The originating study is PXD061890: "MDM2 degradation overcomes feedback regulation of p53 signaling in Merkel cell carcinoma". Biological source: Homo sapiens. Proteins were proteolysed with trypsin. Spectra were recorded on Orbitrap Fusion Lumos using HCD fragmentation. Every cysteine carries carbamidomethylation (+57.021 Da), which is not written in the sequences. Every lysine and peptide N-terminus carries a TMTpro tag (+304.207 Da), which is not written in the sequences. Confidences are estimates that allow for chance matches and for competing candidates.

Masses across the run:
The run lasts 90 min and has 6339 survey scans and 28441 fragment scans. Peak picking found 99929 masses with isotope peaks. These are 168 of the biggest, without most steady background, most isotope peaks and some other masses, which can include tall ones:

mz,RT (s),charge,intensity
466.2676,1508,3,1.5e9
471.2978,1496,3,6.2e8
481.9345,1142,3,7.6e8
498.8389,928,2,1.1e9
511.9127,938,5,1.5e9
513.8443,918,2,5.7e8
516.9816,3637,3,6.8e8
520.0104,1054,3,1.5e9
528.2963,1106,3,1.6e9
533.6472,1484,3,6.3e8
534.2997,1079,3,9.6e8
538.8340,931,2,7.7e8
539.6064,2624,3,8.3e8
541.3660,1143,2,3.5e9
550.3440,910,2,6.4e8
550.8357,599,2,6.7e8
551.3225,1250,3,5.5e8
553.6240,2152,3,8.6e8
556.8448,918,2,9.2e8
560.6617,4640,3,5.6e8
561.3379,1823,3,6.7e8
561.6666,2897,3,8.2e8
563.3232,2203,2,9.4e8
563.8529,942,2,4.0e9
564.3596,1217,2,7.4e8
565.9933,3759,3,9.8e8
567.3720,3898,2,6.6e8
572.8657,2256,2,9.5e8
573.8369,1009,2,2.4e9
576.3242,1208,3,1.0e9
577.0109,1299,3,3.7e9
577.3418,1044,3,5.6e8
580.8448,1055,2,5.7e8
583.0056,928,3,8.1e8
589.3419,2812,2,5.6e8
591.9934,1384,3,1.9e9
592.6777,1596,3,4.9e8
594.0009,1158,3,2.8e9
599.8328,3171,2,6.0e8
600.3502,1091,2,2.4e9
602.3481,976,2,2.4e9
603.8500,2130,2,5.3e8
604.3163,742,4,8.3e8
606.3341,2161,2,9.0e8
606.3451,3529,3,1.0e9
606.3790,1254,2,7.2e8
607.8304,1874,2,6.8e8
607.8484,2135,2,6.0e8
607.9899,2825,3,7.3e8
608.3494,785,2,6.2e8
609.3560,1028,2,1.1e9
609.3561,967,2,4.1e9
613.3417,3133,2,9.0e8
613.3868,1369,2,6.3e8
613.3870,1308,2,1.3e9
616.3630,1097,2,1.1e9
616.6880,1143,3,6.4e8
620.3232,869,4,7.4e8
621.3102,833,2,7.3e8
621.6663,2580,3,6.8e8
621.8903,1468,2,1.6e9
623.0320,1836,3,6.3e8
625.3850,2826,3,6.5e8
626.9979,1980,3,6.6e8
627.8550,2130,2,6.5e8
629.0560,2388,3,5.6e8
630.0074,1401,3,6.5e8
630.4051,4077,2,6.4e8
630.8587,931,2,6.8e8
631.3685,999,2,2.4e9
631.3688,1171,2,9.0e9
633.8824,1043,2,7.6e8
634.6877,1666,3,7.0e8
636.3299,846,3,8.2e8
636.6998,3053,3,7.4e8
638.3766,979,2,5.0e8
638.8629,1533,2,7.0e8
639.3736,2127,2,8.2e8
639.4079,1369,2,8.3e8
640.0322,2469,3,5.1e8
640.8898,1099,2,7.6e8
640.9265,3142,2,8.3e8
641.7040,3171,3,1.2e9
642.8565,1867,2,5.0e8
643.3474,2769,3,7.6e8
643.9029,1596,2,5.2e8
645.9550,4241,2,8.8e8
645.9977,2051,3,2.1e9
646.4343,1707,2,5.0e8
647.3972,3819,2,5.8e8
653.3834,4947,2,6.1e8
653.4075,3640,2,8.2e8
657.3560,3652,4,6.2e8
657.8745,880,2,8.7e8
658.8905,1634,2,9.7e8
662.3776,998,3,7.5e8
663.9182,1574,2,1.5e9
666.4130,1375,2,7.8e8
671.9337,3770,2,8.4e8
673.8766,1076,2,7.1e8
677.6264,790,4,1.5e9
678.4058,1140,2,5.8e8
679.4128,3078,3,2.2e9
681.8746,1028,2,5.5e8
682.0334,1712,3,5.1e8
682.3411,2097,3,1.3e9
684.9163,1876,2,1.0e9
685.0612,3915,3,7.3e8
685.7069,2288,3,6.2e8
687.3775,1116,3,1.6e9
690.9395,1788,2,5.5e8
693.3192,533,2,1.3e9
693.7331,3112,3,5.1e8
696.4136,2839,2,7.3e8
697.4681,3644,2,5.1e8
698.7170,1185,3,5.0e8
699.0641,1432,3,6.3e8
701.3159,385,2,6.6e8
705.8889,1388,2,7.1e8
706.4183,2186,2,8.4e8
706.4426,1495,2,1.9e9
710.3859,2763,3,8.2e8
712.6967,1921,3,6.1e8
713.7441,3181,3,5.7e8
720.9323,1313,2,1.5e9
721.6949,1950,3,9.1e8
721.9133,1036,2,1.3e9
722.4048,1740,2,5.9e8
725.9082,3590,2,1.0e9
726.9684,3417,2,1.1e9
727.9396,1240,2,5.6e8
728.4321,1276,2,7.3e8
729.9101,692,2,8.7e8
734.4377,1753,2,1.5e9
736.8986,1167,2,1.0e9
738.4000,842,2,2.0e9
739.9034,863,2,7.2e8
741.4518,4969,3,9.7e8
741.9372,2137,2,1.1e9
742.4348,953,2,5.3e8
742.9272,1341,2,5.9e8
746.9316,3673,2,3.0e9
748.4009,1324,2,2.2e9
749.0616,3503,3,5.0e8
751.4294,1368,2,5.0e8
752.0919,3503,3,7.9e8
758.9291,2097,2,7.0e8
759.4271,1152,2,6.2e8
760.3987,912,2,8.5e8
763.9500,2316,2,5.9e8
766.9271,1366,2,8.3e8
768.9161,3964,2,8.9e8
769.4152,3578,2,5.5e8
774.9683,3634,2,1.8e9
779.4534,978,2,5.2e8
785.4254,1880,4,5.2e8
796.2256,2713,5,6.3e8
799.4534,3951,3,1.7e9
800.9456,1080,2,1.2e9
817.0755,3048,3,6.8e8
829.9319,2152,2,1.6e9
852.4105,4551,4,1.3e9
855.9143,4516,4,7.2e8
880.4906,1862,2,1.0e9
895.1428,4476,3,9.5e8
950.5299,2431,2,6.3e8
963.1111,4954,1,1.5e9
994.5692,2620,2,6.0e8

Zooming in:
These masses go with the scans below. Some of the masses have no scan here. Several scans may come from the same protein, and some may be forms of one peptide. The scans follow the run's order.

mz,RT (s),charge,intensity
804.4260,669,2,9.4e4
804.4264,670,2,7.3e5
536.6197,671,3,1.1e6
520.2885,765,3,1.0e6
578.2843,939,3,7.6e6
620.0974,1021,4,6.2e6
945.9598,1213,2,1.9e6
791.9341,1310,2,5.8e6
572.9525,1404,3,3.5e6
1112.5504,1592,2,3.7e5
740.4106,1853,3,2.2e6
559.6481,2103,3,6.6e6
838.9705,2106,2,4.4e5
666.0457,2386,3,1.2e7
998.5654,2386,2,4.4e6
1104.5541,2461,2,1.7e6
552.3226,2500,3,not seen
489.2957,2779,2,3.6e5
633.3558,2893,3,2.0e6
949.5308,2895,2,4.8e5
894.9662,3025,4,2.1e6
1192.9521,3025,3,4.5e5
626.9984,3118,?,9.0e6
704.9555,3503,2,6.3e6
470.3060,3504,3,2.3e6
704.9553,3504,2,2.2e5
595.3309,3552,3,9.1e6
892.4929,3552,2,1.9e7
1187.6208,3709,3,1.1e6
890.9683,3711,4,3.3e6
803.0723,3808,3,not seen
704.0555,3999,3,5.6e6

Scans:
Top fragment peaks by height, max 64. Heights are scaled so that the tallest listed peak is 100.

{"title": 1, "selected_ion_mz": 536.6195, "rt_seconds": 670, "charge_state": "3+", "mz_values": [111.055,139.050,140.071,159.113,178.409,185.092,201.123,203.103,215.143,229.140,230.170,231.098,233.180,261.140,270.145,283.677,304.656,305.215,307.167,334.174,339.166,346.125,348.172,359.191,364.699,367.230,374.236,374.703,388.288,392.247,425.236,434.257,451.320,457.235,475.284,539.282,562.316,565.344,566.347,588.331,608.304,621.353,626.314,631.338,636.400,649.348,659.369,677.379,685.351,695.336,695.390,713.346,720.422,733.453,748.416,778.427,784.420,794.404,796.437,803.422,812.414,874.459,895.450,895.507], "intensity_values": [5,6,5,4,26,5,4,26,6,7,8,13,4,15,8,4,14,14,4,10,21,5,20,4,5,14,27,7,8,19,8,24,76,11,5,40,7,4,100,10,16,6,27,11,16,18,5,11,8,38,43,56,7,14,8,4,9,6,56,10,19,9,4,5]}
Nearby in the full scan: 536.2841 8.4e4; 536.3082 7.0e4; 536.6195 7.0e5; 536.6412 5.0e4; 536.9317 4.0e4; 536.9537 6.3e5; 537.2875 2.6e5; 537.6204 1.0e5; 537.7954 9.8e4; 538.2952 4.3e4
Ion assignments: 451.320 is y1+, 566.347 is y2+, 283.677 is y2++, 695.390 is y3+, 796.437 is y4+, 895.507 is y5+, 392.247 is b1+, 539.282 is b2+, 626.314 is b3+, 713.346 is b4+, 812.414 is b5+, 677.379 is y3-H2O+, 778.427 is y4-H2O+, 475.284 is b2-CH4SO+, 562.316 is b3-CH4SO+, 608.304 is b3-H2O+, 649.348 is b4-CH4SO+, 695.336 is b4-H2O+, 748.416 is b5-CH4SO+, 794.404 is b5-H2O+, 895.450 is b6-H2O+, 685.351 is a4+, 784.420 is a5+, 201.123 is int VT, 203.103 is int TE-CO, 231.098 is int TE, 346.125 is int TED, 305.215 is intact tag
Top hit: SM(+15.99)SSVTEDK
Assignment confidence: confident, 99%
Looks chimeric with: EPGASGAPGQK [z=3] - 588.331 is b3+, 636.400 is y3+, 659.369 is b4+, 733.453 is y4+, 803.422 is b6+, 874.459 is b7+

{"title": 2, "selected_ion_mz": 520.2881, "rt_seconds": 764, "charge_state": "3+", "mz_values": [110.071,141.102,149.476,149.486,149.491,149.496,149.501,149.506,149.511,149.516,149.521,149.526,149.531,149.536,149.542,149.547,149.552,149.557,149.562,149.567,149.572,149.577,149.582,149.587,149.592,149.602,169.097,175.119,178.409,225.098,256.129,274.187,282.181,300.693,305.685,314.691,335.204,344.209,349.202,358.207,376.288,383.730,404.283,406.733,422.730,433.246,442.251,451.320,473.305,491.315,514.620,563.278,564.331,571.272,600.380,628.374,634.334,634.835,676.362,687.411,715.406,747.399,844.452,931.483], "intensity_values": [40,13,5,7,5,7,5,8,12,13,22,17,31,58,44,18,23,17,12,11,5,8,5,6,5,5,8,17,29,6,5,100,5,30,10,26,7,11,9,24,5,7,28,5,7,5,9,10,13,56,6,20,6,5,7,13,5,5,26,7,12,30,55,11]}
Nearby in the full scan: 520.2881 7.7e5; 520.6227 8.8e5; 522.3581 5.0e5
Ion assignments: 175.119 is y1+, 274.187 is y2+, 563.278 is y5+, 676.362 is y6+, 747.399 is y7+, 844.452 is y8+, 422.730 is y8++, 931.483 is y9+, 404.283 is b1+, 491.315 is b2+, 628.374 is b3+, 314.691 is b3++, 715.406 is b4+, 358.207 is b4++, 406.733 is b5++, 442.251 is b6++, 473.305 is b2-H2O+, 305.685 is b3-H2O++, 349.202 is b4-H2O++, 433.246 is b6-H2O++, 634.334 is b10-H2O++, 376.288 is a1+, 600.380 is a3+, 687.411 is a4+, 141.102 is int PA-CO, 169.097 is int PA, 225.098 is int SH, 256.129 is int SPA, 282.181 is int PAL, 571.272 is int PALSSD, 110.071 is immonium H, 634.835 is b10-H2O++ M+1
Top hit: VSHSPALSSDVR
Assignment confidence: confident, 99%

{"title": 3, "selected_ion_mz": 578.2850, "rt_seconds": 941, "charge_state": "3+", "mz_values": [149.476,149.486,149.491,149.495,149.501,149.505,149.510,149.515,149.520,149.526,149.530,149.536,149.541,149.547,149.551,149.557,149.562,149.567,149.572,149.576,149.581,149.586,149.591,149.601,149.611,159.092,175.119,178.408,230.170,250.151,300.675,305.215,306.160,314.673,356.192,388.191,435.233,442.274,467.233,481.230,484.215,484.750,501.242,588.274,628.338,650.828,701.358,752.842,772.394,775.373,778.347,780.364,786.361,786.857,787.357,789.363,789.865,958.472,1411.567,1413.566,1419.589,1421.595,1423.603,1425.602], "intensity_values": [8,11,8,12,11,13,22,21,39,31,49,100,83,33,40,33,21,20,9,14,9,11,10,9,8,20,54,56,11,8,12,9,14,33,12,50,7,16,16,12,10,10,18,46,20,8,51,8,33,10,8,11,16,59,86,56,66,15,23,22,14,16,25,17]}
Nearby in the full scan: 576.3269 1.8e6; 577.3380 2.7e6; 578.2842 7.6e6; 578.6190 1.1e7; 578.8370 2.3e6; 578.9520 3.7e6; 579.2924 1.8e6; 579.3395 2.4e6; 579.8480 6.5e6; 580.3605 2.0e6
Ion assignments: 175.119 is y1+, 501.242 is y4+, 588.274 is y5+, 701.358 is y6+, 772.394 is y7+, 958.472 is y8+, 442.274 is b1+, 250.151 is b2++, 628.338 is b3+, 314.673 is b3++, 775.373 is b4+, 388.191 is b4++, 481.230 is b5++, 484.215 is y4-NH3+, 159.092 is immonium W, 305.215 is intact tag
Top hit: HGEM(+15.99)WAISPNDR
Assignment confidence: confident, 99%

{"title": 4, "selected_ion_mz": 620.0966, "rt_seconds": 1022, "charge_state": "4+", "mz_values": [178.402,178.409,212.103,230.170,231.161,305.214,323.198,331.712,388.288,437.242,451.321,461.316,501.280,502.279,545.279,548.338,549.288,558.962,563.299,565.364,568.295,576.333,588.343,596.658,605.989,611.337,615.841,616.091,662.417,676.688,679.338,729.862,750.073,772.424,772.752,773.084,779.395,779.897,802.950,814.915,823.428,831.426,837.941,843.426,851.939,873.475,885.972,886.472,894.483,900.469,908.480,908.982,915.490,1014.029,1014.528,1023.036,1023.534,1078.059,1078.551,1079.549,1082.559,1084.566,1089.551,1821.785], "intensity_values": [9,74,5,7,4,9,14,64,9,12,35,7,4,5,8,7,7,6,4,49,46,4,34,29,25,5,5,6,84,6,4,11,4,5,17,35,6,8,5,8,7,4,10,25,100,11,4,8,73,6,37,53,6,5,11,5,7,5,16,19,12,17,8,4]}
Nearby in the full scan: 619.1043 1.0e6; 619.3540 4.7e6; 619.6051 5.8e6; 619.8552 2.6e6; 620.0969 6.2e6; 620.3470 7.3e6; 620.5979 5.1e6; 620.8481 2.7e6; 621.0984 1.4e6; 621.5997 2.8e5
Ion assignments: 451.321 is y1+, 565.364 is y2+, 662.417 is y3+, 331.712 is y3++, 802.950 is y12++, 461.316 is b1+, 231.161 is b1++, 873.475 is b5+, 437.242 is b5++, 1089.551 is b7+, 545.279 is b7++, 823.428 is b12++, 549.288 is b12+++, 851.939 is b13++, 568.295 is b13+++, 908.480 is b14++, 605.989 is b14+++, 1014.029 is b16++, 548.338 is y2-NH3+, 323.198 is y3-NH3++, 679.338 is b9-NH3++, 729.862 is b10-NH3++, 779.395 is b11-NH3++, 814.915 is b12-NH3++, 843.426 is b13-NH3++, 615.841 is parent-NH3++++, 212.103 is int PN, 305.214 is intact tag, 616.091 is parent-NH3++++ M+1, 779.897 is b11-NH3++ M+1, 908.982 is b14++ M+1
Top hit: RPAEDTDRETVAGIPNK
Assignment confidence: confident, 99%

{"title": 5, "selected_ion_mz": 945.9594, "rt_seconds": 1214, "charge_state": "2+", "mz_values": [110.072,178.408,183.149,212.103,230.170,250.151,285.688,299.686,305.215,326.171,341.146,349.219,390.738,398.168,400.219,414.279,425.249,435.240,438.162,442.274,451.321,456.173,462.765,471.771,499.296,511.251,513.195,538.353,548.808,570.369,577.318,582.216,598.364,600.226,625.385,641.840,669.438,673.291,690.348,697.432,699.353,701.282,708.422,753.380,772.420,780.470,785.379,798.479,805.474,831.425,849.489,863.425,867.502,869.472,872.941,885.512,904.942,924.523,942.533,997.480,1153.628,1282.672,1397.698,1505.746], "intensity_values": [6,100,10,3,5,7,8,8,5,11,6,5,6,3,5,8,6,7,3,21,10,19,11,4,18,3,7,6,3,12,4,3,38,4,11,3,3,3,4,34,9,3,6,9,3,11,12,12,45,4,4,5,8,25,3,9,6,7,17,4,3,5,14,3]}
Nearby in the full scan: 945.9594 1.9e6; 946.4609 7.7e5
Ion assignments: none made
Top hit: no peptide assigned

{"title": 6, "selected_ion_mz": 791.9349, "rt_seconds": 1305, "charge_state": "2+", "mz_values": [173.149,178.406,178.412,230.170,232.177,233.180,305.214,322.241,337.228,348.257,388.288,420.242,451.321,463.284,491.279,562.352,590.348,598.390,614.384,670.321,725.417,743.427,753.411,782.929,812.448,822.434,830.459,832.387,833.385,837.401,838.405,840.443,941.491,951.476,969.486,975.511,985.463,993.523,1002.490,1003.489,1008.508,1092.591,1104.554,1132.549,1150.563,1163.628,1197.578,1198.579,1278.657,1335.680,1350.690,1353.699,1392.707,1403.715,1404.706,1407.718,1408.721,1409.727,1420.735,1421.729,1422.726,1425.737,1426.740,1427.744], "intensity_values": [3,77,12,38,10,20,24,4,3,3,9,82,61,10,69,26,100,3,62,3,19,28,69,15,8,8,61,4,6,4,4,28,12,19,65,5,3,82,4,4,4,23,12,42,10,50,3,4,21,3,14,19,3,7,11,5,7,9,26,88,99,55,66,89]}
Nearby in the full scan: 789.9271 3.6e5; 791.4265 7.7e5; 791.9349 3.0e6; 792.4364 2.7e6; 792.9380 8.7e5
Ion assignments: 451.321 is y1+, 614.384 is y2+, 743.427 is y3+, 830.459 is y4+, 993.523 is y5+, 1092.591 is y6+, 1163.628 is y7+, 420.242 is b1+, 491.279 is b2+, 590.348 is b3+, 753.411 is b4+, 840.443 is b5+, 969.486 is b6+, 1132.549 is b7+, 725.417 is y3-H2O+, 812.448 is y4-H2O+, 975.511 is y5-H2O+, 822.434 is b5-H2O+, 951.476 is b6-H2O+, 463.284 is a2+, 562.352 is a3+, 941.491 is a6+, 1104.554 is a7+, 782.929 is parent-H2O++, 305.214 is intact tag
Top hit: DAVYSEYK
Assignment confidence: confident, 99%

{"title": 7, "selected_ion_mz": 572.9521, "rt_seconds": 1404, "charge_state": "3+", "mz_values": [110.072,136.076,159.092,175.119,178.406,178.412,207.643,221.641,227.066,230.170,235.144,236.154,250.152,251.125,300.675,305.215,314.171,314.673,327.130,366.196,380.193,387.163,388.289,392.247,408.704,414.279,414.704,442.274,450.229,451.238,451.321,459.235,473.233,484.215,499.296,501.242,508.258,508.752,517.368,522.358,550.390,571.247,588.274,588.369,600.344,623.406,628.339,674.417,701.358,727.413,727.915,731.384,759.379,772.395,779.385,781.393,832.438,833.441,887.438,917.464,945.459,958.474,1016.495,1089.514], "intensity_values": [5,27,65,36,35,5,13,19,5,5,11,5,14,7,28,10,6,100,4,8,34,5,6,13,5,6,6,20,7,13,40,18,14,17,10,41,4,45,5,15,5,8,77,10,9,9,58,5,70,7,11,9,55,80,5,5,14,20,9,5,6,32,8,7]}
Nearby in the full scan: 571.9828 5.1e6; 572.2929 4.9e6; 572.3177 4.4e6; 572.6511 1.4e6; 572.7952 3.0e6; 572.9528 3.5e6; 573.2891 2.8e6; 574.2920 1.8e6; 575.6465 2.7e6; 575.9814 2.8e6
Against scan 3, this peptide measures about 16.00 Da lighter. Recurring here: that scan's b3+, b3++, y1+, y4+, y5+, y6+, y7+ and y8+. Moved by the same mass, divided by the ion's charge: scan 3's b4+ to 759.379, b4++ to 380.193, b5++ to 473.233.
Ion assignments: 175.119 is y1+, 501.242 is y4+, 251.125 is y4++, 588.274 is y5+, 701.358 is y6+, 772.395 is y7+, 958.474 is y8+, 1089.514 is y9+, 442.274 is b1+, 221.641 is b1++, 499.296 is b2+, 250.152 is b2++, 628.339 is b3+, 314.673 is b3++, 759.379 is b4+, 380.193 is b4++, 945.459 is b5+, 473.233 is b5++, 1016.495 is b6+, 508.752 is b6++, 387.163 is y3-NH3+, 484.215 is y4-NH3+, 571.247 is y5-NH3+, 414.279 is a1+, 600.344 is a3+, 731.384 is a4+, 917.464 is a5+, 327.130 is int PND, 110.072 is immonium H, 159.092 is immonium W, 305.215 is intact tag
Top hit: HGEMWAISPNDR
Assignment confidence: confident, 99%

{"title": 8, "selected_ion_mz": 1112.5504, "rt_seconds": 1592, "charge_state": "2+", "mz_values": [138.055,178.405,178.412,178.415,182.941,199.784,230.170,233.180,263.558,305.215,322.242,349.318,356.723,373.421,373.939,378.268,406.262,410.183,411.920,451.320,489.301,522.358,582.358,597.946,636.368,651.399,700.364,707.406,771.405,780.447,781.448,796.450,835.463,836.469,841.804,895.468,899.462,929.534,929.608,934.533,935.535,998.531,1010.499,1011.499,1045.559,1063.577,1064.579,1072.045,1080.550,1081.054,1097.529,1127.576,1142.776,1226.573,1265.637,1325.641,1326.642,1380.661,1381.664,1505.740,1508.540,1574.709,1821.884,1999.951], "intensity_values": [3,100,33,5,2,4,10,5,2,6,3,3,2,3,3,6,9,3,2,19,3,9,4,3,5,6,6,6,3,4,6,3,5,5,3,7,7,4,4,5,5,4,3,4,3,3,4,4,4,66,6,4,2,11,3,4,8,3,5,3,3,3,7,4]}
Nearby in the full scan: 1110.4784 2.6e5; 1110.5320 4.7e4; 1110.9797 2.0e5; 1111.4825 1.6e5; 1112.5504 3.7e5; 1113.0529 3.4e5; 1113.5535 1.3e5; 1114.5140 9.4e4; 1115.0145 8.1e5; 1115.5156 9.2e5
Ion assignments: 451.320 is y1+, 522.358 is y2+, 651.399 is y3+, 780.447 is y4+, 895.468 is y5+, 1010.499 is y6+, 1097.529 is y7+, 1226.573 is y8+, 1325.641 is y9+, 406.262 is b1+, 700.364 is b3+, 771.405 is b4+, 899.462 is b5+, 998.531 is b6+, 1127.576 is b7+, 489.301 is b2-CH4SO+, 636.368 is b3-CH4SO+, 707.406 is b4-CH4SO+, 835.463 is b5-CH4SO+, 934.533 is b6-CH4SO+, 1063.577 is b7-CH4SO+, 1265.637 is b9-CH4SO+, 1380.661 is b10-CH4SO+, 378.268 is a1+, 1080.550 is parent-CH4SO++, 305.215 is intact tag, 836.469 is b5-CH4SO+ M+1, 935.535 is b6-CH4SO+ M+1, 1064.579 is b7-CH4SO+ M+1, 1381.664 is b10-CH4SO+ M+1
Top hit: TM(+15.99)FAQVESDDEEAK
Assignment confidence: confident, 99%

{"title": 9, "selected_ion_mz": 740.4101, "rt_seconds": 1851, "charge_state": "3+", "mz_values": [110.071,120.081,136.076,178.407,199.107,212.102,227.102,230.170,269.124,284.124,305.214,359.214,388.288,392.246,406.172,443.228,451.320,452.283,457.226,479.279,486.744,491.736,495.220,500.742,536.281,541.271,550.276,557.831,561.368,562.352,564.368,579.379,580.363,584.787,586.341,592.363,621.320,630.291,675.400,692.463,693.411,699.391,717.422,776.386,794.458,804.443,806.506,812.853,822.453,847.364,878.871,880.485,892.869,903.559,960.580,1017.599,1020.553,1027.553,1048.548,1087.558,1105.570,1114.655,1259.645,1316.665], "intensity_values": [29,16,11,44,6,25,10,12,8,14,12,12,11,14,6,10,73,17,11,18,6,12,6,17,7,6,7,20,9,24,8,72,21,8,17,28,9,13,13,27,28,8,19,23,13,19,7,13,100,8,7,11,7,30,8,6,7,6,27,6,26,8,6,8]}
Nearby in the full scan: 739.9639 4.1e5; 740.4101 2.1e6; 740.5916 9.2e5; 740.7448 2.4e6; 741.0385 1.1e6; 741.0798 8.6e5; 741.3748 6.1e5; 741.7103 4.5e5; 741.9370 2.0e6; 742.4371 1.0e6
Ion assignments: 451.320 is y1+, 579.379 is y2+, 692.463 is y3+, 806.506 is y4+, 903.559 is y5+, 452.283 is y5++, 960.580 is y6+, 1017.599 is y7+, 1114.655 is y8+, 557.831 is y8++, 586.341 is y9++, 699.391 is y11++, 392.246 is b1+, 479.279 is b2+, 592.363 is b3+, 693.411 is b4+, 822.453 is b5+, 1048.548 is b7+, 1105.570 is b8+, 1259.645 is b10+, 1316.665 is b11+, 561.368 is y2-H2O+, 562.352 is y2-NH3+, 675.400 is b4-H2O+, 804.443 is b5-H2O+, 1087.558 is b8-H2O+, 564.368 is a3+, 794.458 is a5+, 1020.553 is a7+, 199.107 is int EP-CO, 212.102 is int PN, 227.102 is int EP, 269.124 is int GPN, 284.124 is int PEG, 495.220 is int PEGPGG, 536.281 is int PGGPNI, 305.214 is intact tag
Top hit: SSITEPEGPGGPNIQK
Assignment confidence: confident, 99%

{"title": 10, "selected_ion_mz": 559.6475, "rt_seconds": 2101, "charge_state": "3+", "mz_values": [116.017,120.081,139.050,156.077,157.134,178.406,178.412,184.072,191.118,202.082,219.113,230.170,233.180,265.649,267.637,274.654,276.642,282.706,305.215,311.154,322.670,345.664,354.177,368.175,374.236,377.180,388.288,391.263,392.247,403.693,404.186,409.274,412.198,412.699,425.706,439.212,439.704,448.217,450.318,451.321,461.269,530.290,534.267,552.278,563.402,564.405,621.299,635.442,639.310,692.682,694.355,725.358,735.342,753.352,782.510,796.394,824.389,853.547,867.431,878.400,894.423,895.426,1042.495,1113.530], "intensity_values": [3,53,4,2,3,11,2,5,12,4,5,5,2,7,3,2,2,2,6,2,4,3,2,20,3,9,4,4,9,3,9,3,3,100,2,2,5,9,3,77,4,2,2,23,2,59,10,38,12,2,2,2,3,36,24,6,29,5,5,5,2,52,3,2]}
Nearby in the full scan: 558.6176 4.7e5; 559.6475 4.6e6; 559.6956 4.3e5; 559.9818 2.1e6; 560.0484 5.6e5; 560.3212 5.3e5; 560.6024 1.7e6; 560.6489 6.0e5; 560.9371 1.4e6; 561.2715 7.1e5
Ion assignments: 451.321 is y1+, 564.405 is y2+, 282.706 is y2++, 635.442 is y3+, 782.510 is y4+, 853.547 is y5+, 392.247 is b1+, 552.278 is b2+, 639.310 is b3+, 753.352 is b4+, 824.389 is b5+, 895.426 is b6+, 1042.495 is b7+, 1113.530 is b8+, 534.267 is b2-H2O+, 621.299 is b3-H2O+, 735.342 is b4-H2O+, 878.400 is b6-NH3+, 725.358 is a4+, 796.394 is a5+, 867.431 is a6+, 184.072 is int SN-H2O, 191.118 is int AF-CO, 202.082 is int SN, 219.113 is int AF, 120.081 is immonium F, 305.215 is intact tag
Top hit: SCSNAAFALK
Assignment confidence: confident, 99%

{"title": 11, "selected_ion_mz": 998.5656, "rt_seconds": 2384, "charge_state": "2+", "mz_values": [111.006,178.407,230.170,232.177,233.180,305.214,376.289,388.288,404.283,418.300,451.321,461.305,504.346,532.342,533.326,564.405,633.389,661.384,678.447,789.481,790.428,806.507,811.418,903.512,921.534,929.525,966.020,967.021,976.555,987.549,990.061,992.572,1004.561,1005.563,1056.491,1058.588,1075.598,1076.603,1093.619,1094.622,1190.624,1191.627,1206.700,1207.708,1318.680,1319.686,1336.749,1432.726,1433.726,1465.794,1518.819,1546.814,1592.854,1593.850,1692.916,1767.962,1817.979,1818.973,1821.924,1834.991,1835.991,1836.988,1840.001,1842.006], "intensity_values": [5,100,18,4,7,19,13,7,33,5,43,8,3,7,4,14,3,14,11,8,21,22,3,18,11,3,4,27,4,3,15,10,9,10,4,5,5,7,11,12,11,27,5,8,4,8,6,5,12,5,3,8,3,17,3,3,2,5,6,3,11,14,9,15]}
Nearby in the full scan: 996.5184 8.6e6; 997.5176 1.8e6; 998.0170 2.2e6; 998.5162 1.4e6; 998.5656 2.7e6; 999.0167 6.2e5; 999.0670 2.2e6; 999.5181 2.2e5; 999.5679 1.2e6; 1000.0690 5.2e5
Ion assignments: 451.321 is y1+, 564.405 is y2+, 678.447 is y3+, 806.507 is y4+, 921.534 is y5+, 992.572 is y6+, 1093.619 is y7+, 1206.700 is y8+, 1592.854 is y12+, 404.283 is b1+, 461.305 is b2+, 532.342 is b3+, 661.384 is b4+, 790.428 is b5+, 903.512 is b6+, 1004.561 is b7+, 1075.598 is b8+, 1190.624 is b9+, 1318.680 is b10+, 1432.726 is b11+, 789.481 is y4-NH3+, 376.289 is a1+, 504.346 is a3+, 633.389 is a4+, 990.061 is parent-NH3++, 305.214 is intact tag, 1005.563 is b7+ M+1, 1076.603 is b8+ M+1, 1094.622 is y7+ M+1
Top hit: VGAEELTADQNLK
Assignment confidence: confident, 99%

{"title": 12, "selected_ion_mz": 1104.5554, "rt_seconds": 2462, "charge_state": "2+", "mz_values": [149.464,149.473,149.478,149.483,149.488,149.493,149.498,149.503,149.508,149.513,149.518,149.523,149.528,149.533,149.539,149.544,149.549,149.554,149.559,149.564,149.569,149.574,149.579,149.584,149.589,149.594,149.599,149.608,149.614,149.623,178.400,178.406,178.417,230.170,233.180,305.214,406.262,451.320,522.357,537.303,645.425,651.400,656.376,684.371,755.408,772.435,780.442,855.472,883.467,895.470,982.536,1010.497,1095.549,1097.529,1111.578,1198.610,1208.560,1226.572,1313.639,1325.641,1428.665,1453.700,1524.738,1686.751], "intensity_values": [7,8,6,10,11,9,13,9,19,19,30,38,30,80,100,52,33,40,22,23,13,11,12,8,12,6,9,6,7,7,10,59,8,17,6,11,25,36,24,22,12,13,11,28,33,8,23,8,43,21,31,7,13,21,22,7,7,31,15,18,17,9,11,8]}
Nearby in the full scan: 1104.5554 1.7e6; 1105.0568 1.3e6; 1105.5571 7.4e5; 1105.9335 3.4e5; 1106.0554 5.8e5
Compared with scan 8, this peptide measures about 15.99 Da lighter. Recurring here: that scan's y2+, y3+, y4+, y5+, y6+, y7+, y8+ and y9+. Moved by the same mass: scan 8's b3+ to 684.371, b4+ to 755.408, b5+ to 883.467, b6+ to 982.536, b7+ to 1111.578.
Ion assignments: 451.320 is y1+, 522.357 is y2+, 651.400 is y3+, 780.442 is y4+, 895.470 is y5+, 1010.497 is y6+, 1097.529 is y7+, 1226.572 is y8+, 1325.641 is y9+, 1453.700 is y10+, 1524.738 is y11+, 406.262 is b1+, 537.303 is b2+, 684.371 is b3+, 755.408 is b4+, 883.467 is b5+, 982.536 is b6+, 1111.578 is b7+, 1198.610 is b8+, 1313.639 is b9+, 1428.665 is b10+, 1686.751 is b12+, 1208.560 is y8-H2O+, 656.376 is a3+, 855.472 is a5+, 1095.549 is parent-H2O++, 305.214 is intact tag
Top hit: TMFAQVESDDEEAK
Assignment confidence: confident, 99%

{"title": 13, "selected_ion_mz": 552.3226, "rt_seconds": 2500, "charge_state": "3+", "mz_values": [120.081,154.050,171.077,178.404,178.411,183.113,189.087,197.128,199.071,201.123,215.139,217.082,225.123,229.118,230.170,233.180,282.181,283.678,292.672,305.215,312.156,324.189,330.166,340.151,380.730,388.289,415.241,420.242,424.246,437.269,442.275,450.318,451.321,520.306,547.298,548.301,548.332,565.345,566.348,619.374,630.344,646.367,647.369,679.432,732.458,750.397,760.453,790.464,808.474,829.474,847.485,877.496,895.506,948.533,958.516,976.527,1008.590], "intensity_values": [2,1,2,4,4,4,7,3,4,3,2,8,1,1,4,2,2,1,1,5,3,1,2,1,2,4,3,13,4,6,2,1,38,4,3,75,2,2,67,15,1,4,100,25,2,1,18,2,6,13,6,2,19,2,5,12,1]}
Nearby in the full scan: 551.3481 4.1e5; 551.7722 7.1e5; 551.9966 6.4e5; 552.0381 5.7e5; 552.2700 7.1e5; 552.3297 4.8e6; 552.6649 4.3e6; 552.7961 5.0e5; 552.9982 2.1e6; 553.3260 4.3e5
Ion assignments: 451.321 is y1+, 566.348 is y2+, 283.678 is y2++, 679.432 is y3+, 808.474 is y4+, 895.506 is y5+, 1008.590 is y6+, 420.242 is b1+, 548.301 is b2+, 647.369 is b3+, 760.453 is b4+, 847.485 is b5+, 976.527 is b6+, 548.332 is y2-H2O+, 790.464 is y4-H2O+, 877.496 is y5-H2O+, 630.344 is b3-NH3+, 829.474 is b5-H2O+, 958.516 is b6-H2O+, 520.306 is a2+, 619.374 is a3+, 732.458 is a4+, 948.533 is a6+, 183.113 is int IS-H2O, 189.087 is int SE-CO, 199.071 is int SE-H2O, 201.123 is int IS, 217.082 is int SE, 229.118 is int LD, 312.156 is int ISE-H2O, 330.166 is int ISE, 305.215 is intact tag
Top hit: DQVISELDK
Assignment confidence: confident, 99%

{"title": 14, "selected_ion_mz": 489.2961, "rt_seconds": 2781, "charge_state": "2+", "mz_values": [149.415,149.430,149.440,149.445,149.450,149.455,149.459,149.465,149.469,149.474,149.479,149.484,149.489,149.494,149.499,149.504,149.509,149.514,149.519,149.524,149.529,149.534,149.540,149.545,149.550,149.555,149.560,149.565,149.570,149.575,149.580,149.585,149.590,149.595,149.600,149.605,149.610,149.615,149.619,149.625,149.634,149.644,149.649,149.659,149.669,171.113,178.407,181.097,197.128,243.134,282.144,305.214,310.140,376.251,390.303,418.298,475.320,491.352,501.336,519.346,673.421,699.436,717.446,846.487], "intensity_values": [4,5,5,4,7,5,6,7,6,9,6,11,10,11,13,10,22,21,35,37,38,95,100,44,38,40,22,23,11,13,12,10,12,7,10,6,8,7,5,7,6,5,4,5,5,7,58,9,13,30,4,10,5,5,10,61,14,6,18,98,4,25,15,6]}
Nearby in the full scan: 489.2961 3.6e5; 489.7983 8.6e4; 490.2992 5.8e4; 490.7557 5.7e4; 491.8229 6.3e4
Ion assignments: none made
Top hit: none found

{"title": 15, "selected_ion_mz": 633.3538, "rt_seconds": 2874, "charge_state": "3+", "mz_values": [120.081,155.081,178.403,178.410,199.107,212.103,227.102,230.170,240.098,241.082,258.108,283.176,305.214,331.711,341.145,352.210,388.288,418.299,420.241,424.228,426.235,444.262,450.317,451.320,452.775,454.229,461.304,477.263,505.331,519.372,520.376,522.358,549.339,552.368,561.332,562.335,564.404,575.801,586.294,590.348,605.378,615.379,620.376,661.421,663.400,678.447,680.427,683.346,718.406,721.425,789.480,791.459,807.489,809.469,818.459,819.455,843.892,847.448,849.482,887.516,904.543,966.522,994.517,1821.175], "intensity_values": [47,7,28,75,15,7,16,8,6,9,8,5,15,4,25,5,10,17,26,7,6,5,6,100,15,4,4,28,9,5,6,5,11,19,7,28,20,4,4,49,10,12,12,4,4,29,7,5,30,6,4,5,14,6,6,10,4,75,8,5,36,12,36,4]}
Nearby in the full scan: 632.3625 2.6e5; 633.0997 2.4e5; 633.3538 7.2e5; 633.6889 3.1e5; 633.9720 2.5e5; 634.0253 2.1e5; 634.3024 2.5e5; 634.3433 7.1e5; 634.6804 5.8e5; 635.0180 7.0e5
Ion assignments: 451.320 is y1+, 564.404 is y2+, 678.447 is y3+, 807.489 is y4+, 904.543 is y5+, 452.775 is y5++, 420.241 is b1+, 477.263 is b2+, 590.348 is b3+, 718.406 is b4+, 847.448 is b5+, 994.517 is b6+, 661.421 is y3-NH3+, 789.480 is y4-H2O+, 887.516 is y5-NH3+, 444.262 is y5-NH3++, 819.455 is a5+, 966.522 is a6+, 199.107 is int PE-CO, 227.102 is int PE, 240.098 is int QE-H2O, 258.108 is int QE, 341.145 is int PEN, 454.229 is int PENI, 120.081 is immonium F, 305.214 is intact tag
Top hit: N(+0.98)GIQEFPENIK
Assignment confidence: confident, 99%

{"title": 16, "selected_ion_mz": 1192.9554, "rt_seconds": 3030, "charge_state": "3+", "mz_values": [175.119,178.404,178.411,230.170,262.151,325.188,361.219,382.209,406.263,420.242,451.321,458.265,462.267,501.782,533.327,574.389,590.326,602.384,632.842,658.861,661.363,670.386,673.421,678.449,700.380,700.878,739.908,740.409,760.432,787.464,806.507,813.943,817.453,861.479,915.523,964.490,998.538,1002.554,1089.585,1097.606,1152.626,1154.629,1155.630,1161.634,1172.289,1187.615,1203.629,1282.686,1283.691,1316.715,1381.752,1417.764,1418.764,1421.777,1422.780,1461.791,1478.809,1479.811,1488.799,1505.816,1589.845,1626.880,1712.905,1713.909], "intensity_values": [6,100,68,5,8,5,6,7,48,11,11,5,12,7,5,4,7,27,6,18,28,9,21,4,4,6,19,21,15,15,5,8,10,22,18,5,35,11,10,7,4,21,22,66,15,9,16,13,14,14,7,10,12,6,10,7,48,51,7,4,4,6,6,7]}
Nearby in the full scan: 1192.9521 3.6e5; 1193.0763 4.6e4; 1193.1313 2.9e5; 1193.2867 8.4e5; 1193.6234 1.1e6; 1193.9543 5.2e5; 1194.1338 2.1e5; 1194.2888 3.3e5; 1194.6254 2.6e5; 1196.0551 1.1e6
Ion assignments: 175.119 is y1+, 262.151 is y2+, 361.219 is y3+, 462.267 is y4+, 590.326 is y5+, 661.363 is y6+, 760.432 is y7+, 861.479 is y8+, 998.538 is y9+, 1097.606 is y10+, 1154.629 is y11+, 1282.686 is y12+, 1381.752 is y13+, 1478.809 is y14+, 739.908 is y14++, 1712.905 is y16+, 1187.615 is y22++, 406.263 is b1+, 602.384 is b3+, 673.421 is b4+, 787.464 is b5+, 915.523 is b6+, 1002.554 is b7+, 1089.585 is b8+, 1203.629 is b9+, 1316.715 is b10+, 1417.764 is b11+, 1488.799 is b12+, 1589.845 is b13+, 632.842 is y12-H2O++, 1461.791 is y14-NH3+, 574.389 is a3+, 325.188 is int PVQ, 382.209 is int PVAN, 740.409 is y14++ M+1, 1155.630 is y11+ M+1, 1283.691 is y12+ M+1, 1418.764 is b11+ M+1, 1479.811 is y14+ M+1, 1713.909 is y16+ M+1
Top hit: TPVANQSSNLTATQM(+15.99)SFPVQGVHTVAQTVSR
Assignment confidence: confident, 99%

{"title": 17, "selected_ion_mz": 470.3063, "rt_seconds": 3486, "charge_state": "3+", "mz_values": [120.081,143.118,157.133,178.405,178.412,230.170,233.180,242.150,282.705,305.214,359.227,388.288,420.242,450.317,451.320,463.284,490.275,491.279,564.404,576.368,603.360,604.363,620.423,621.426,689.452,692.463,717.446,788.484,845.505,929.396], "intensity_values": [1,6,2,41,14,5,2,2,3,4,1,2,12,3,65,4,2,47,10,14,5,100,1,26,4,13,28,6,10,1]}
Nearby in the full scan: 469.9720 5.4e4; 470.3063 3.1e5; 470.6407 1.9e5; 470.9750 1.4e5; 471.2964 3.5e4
Ion assignments: 451.320 is y1+, 564.404 is y2+, 282.705 is y2++, 621.426 is y3+, 692.463 is y4+, 420.242 is b1+, 491.279 is b2+, 604.363 is b3+, 717.446 is b4+, 788.484 is b5+, 845.505 is b6+, 463.284 is a2+, 576.368 is a3+, 689.452 is a4+, 242.150 is int LAG, 305.214 is intact tag
Top hit: DALLAGLK
Assignment confidence: confident, 99%

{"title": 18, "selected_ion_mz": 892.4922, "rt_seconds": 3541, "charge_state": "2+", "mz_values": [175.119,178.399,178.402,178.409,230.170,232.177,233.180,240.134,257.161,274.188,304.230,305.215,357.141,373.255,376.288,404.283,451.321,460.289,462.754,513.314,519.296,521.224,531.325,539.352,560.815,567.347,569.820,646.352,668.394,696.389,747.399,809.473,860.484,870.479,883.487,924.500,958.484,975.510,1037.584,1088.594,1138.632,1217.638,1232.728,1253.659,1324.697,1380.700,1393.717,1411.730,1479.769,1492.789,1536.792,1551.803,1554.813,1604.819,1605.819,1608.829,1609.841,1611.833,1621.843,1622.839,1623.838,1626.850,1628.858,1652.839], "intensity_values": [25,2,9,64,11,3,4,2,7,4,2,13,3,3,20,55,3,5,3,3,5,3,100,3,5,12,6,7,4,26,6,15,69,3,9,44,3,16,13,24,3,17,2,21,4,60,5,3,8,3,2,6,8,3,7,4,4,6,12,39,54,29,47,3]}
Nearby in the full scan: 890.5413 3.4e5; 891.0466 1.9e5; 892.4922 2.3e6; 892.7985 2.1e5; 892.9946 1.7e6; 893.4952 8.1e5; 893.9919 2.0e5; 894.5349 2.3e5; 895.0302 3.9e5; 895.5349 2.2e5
Ion assignments: 175.119 is y1+, 274.188 is y2+, 373.255 is y3+, 460.289 is y4+, 531.325 is y5+, 646.352 is y6+, 747.399 is y7+, 860.484 is y8+, 975.510 is y9+, 1088.594 is y10+, 1217.638 is y11+, 1380.700 is y12+, 404.283 is b1+, 567.347 is b2+, 696.389 is b3+, 809.473 is b4+, 924.500 is b5+, 1037.584 is b6+, 1138.632 is b7+, 1253.659 is b8+, 1324.697 is b9+, 1411.730 is b10+, 257.161 is y2-NH3+, 513.314 is y5-H2O+, 958.484 is y9-NH3+, 1393.717 is b10-H2O+, 1492.789 is b11-H2O+, 376.288 is a1+, 539.352 is a2+, 668.394 is a3+, 883.487 is parent-H2O++, 521.224 is int YEID, 305.215 is intact tag
Top hit: VYEIDITDASVVR
Assignment confidence: confident, 99%

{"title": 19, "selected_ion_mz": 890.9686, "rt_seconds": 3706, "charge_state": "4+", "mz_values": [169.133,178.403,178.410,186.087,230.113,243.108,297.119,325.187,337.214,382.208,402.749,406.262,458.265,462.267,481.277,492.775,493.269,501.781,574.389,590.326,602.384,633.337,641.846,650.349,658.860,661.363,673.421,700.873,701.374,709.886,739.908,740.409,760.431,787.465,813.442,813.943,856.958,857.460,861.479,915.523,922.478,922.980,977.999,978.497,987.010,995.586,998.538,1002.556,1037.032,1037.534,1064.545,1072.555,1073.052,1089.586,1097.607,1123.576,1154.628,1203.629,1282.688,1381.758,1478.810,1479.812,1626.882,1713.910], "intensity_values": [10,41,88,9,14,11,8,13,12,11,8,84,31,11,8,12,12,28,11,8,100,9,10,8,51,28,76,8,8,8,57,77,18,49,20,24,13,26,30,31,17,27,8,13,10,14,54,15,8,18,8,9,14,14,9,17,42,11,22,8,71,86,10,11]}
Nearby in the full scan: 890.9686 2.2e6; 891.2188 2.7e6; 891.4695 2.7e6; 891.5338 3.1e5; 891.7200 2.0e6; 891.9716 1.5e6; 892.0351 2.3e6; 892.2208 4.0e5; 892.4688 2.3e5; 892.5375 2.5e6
Against scan 16, the neutral mass is about 16.00 Da lighter. Recurring here: that scan's y8+, y9+, y10+, y11+, y12+, y13+, y14+ and y14++.
Ion assignments: 462.267 is y4+, 590.326 is y5+, 661.363 is y6+, 760.431 is y7+, 861.479 is y8+, 998.538 is y9+, 1097.607 is y10+, 1154.628 is y11+, 1282.688 is y12+, 641.846 is y12++, 1381.758 is y13+, 1478.810 is y14+, 739.908 is y14++, 813.442 is y15++, 856.958 is y16++, 922.478 is y17++, 1037.032 is y19++, 1072.555 is y20++, 406.262 is b1+, 602.384 is b3+, 673.421 is b4+, 787.465 is b5+, 915.523 is b6+, 1002.556 is b7+, 1089.586 is b8+, 1203.629 is b9+, 633.337 is y12-NH3++, 977.999 is y18-NH3++, 574.389 is a3+, 186.087 is int AN, 230.113 is int TQ, 243.108 is int NQ, 325.187 is int PVQ, 382.208 is int PVAN, 481.277 is int PVQGV, 740.409 is y14++ M+1, 813.943 is y15++ M+1, 922.980 is y17++ M+1, 978.497 is y18-NH3++ M+1, 1037.534 is y19++ M+1, 1073.052 is y20++ M+1, 1479.812 is y14+ M+1
Top hit: TPVANQSSNLTATQMSFPVQGVHTVAQTVSR
Assignment confidence: confident, 99%

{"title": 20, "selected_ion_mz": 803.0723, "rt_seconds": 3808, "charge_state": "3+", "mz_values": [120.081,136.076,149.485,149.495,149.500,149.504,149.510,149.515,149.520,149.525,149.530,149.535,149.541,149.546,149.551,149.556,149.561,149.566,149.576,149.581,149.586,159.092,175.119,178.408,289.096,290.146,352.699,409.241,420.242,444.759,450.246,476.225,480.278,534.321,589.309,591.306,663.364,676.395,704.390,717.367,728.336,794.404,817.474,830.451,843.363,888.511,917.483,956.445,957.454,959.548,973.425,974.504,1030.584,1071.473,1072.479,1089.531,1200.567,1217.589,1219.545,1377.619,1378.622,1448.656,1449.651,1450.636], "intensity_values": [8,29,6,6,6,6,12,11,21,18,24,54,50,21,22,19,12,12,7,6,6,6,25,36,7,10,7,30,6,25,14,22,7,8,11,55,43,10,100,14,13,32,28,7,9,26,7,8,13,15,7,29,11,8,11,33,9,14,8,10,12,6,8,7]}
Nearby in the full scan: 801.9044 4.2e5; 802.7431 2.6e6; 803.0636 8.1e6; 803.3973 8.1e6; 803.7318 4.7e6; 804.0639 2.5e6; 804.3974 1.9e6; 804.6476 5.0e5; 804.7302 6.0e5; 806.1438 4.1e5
Ion assignments: 175.119 is y1+, 290.146 is y2+, 476.225 is y3+, 589.309 is y4+, 717.367 is y5+, 830.451 is y6+, 917.483 is y7+, 974.504 is y8+, 1089.531 is y9+, 1217.589 is y10+, 1377.619 is y11+, 1448.656 is y12+, 420.242 is b1+, 591.306 is b3+, 704.390 is b4+, 817.474 is b5+, 888.511 is b6+, 959.548 is b7+, 1030.584 is b8+, 1200.567 is y10-NH3+, 957.454 is y17-NH3++, 676.395 is a4+, 289.096 is int CQ, 159.092 is immonium W, 1378.622 is y11+ M+1, 1449.651 is y12+ M+1
Top hit: DGNLIAAACQN(+0.98)GSIQIWDR
Assignment confidence: confident, 99%

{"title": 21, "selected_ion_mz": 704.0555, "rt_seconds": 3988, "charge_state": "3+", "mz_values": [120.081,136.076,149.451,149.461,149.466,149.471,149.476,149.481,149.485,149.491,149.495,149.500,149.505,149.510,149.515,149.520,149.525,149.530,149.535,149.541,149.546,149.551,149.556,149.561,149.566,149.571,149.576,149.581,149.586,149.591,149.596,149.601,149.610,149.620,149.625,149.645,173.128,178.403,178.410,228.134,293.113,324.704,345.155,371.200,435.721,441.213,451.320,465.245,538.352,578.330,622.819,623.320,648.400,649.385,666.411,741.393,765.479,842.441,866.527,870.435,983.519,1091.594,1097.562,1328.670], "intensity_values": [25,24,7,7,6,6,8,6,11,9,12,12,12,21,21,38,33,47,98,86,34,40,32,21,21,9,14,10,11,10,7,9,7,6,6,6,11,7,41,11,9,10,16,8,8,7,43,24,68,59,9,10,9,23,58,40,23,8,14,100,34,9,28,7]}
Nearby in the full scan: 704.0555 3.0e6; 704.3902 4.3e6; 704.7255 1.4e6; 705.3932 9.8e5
Ion assignments: 451.320 is y1+, 538.352 is y2+, 666.411 is y3+, 765.479 is y4+, 866.527 is y5+, 465.245 is b1+, 578.330 is b2+, 741.393 is b3+, 870.435 is b4+, 983.519 is b5+, 1097.562 is b6+, 648.400 is y3-H2O+, 649.385 is y3-NH3+, 324.704 is y3-H2O++, 842.441 is a4+, 228.134 is int LN, 293.113 is int YE, 120.081 is immonium F, 136.076 is immonium Y
Top hit: CLYELNFTVQSK
Assignment confidence: confident, 99%

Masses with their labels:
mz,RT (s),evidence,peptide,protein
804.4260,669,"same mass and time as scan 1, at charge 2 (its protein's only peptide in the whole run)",SM(+15.99)SSVTEDK,KRIT1 (rests on one peptide)
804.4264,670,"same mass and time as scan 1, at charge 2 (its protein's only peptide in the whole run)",SM(+15.99)SSVTEDK,KRIT1 (rests on one peptide)
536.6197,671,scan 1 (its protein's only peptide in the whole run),SM(+15.99)SSVTEDK,KRIT1 (rests on one peptide)
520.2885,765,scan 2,VSHSPALSSDVR,ARID2
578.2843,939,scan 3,HGEM(+15.99)WAISPNDR,ERBIN
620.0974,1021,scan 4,RPAEDTDRETVAGIPNK,ARID2
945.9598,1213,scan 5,unknown,-
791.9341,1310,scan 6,DAVYSEYK,DLG5
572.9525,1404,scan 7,HGEMWAISPNDR,ERBIN
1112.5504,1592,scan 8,TM(+15.99)FAQVESDDEEAK,WDR70
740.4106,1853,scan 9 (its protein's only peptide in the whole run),SSITEPEGPGGPNIQK,PPP1R13B (rests on one peptide)
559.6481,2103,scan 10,SCSNAAFALK,ARID2
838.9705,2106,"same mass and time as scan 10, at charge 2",SCSNAAFALK,ARID2
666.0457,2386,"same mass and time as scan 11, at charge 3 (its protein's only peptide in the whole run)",VGAEELTADQNLK,RRP1 (rests on one peptide)
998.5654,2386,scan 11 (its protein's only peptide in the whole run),VGAEELTADQNLK,RRP1 (rests on one peptide)
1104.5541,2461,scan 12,TMFAQVESDDEEAK,WDR70
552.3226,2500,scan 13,DQVISELDK,DLG5
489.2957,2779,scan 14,unknown,-
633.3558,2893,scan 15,N(+0.98)GIQEFPENIK,ERBIN
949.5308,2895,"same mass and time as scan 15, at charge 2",N(+0.98)GIQEFPENIK,ERBIN
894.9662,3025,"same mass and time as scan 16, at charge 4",TPVANQSSNLTATQM(+15.99)SFPVQGVHTVAQTVSR,ARID2
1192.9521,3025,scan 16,TPVANQSSNLTATQM(+15.99)SFPVQGVHTVAQTVSR,ARID2
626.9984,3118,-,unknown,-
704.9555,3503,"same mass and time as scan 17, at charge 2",DALLAGLK,ARID2
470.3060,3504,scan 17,DALLAGLK,ARID2
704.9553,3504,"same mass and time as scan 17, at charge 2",DALLAGLK,ARID2
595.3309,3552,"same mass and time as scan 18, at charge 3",VYEIDITDASVVR,WDR70
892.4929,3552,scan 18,VYEIDITDASVVR,WDR70
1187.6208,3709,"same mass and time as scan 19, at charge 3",TPVANQSSNLTATQMSFPVQGVHTVAQTVSR,ARID2
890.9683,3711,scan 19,TPVANQSSNLTATQMSFPVQGVHTVAQTVSR,ARID2
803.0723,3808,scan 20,DGNLIAAACQN(+0.98)GSIQIWDR,WDR70
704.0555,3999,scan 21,CLYELNFTVQSK,ARID2

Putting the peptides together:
- Scans 2, 4, 10, 16, 17, 19 and 21: 6 peptides of AT-rich interactive domain-containing protein 2 (ARID2, Q68CP9). These scans cover residues 81-90, 653-683, 1493-1504, 1517-1533, 1694-1701 and 1814-1825 of its 1835 residues.
- Scans 3, 7 and 15: 2 peptides of Erbin (ERBIN, Q96RT1). These scans cover residues 102-112 and 1053-1064 of its 1412 residues.
- Scans 6 and 13: 2 peptides of Disks large homolog 5 (DLG5, Q8TDM6). These scans cover residues 426-433 and 440-448 of its 1919 residues.
- Scans 8, 12, 18 and 20: 3 peptides of WD repeat-containing protein 70 (WDR70, Q9NW82). These scans cover residues 343-361, 464-476 and 631-644 of its 654 residues.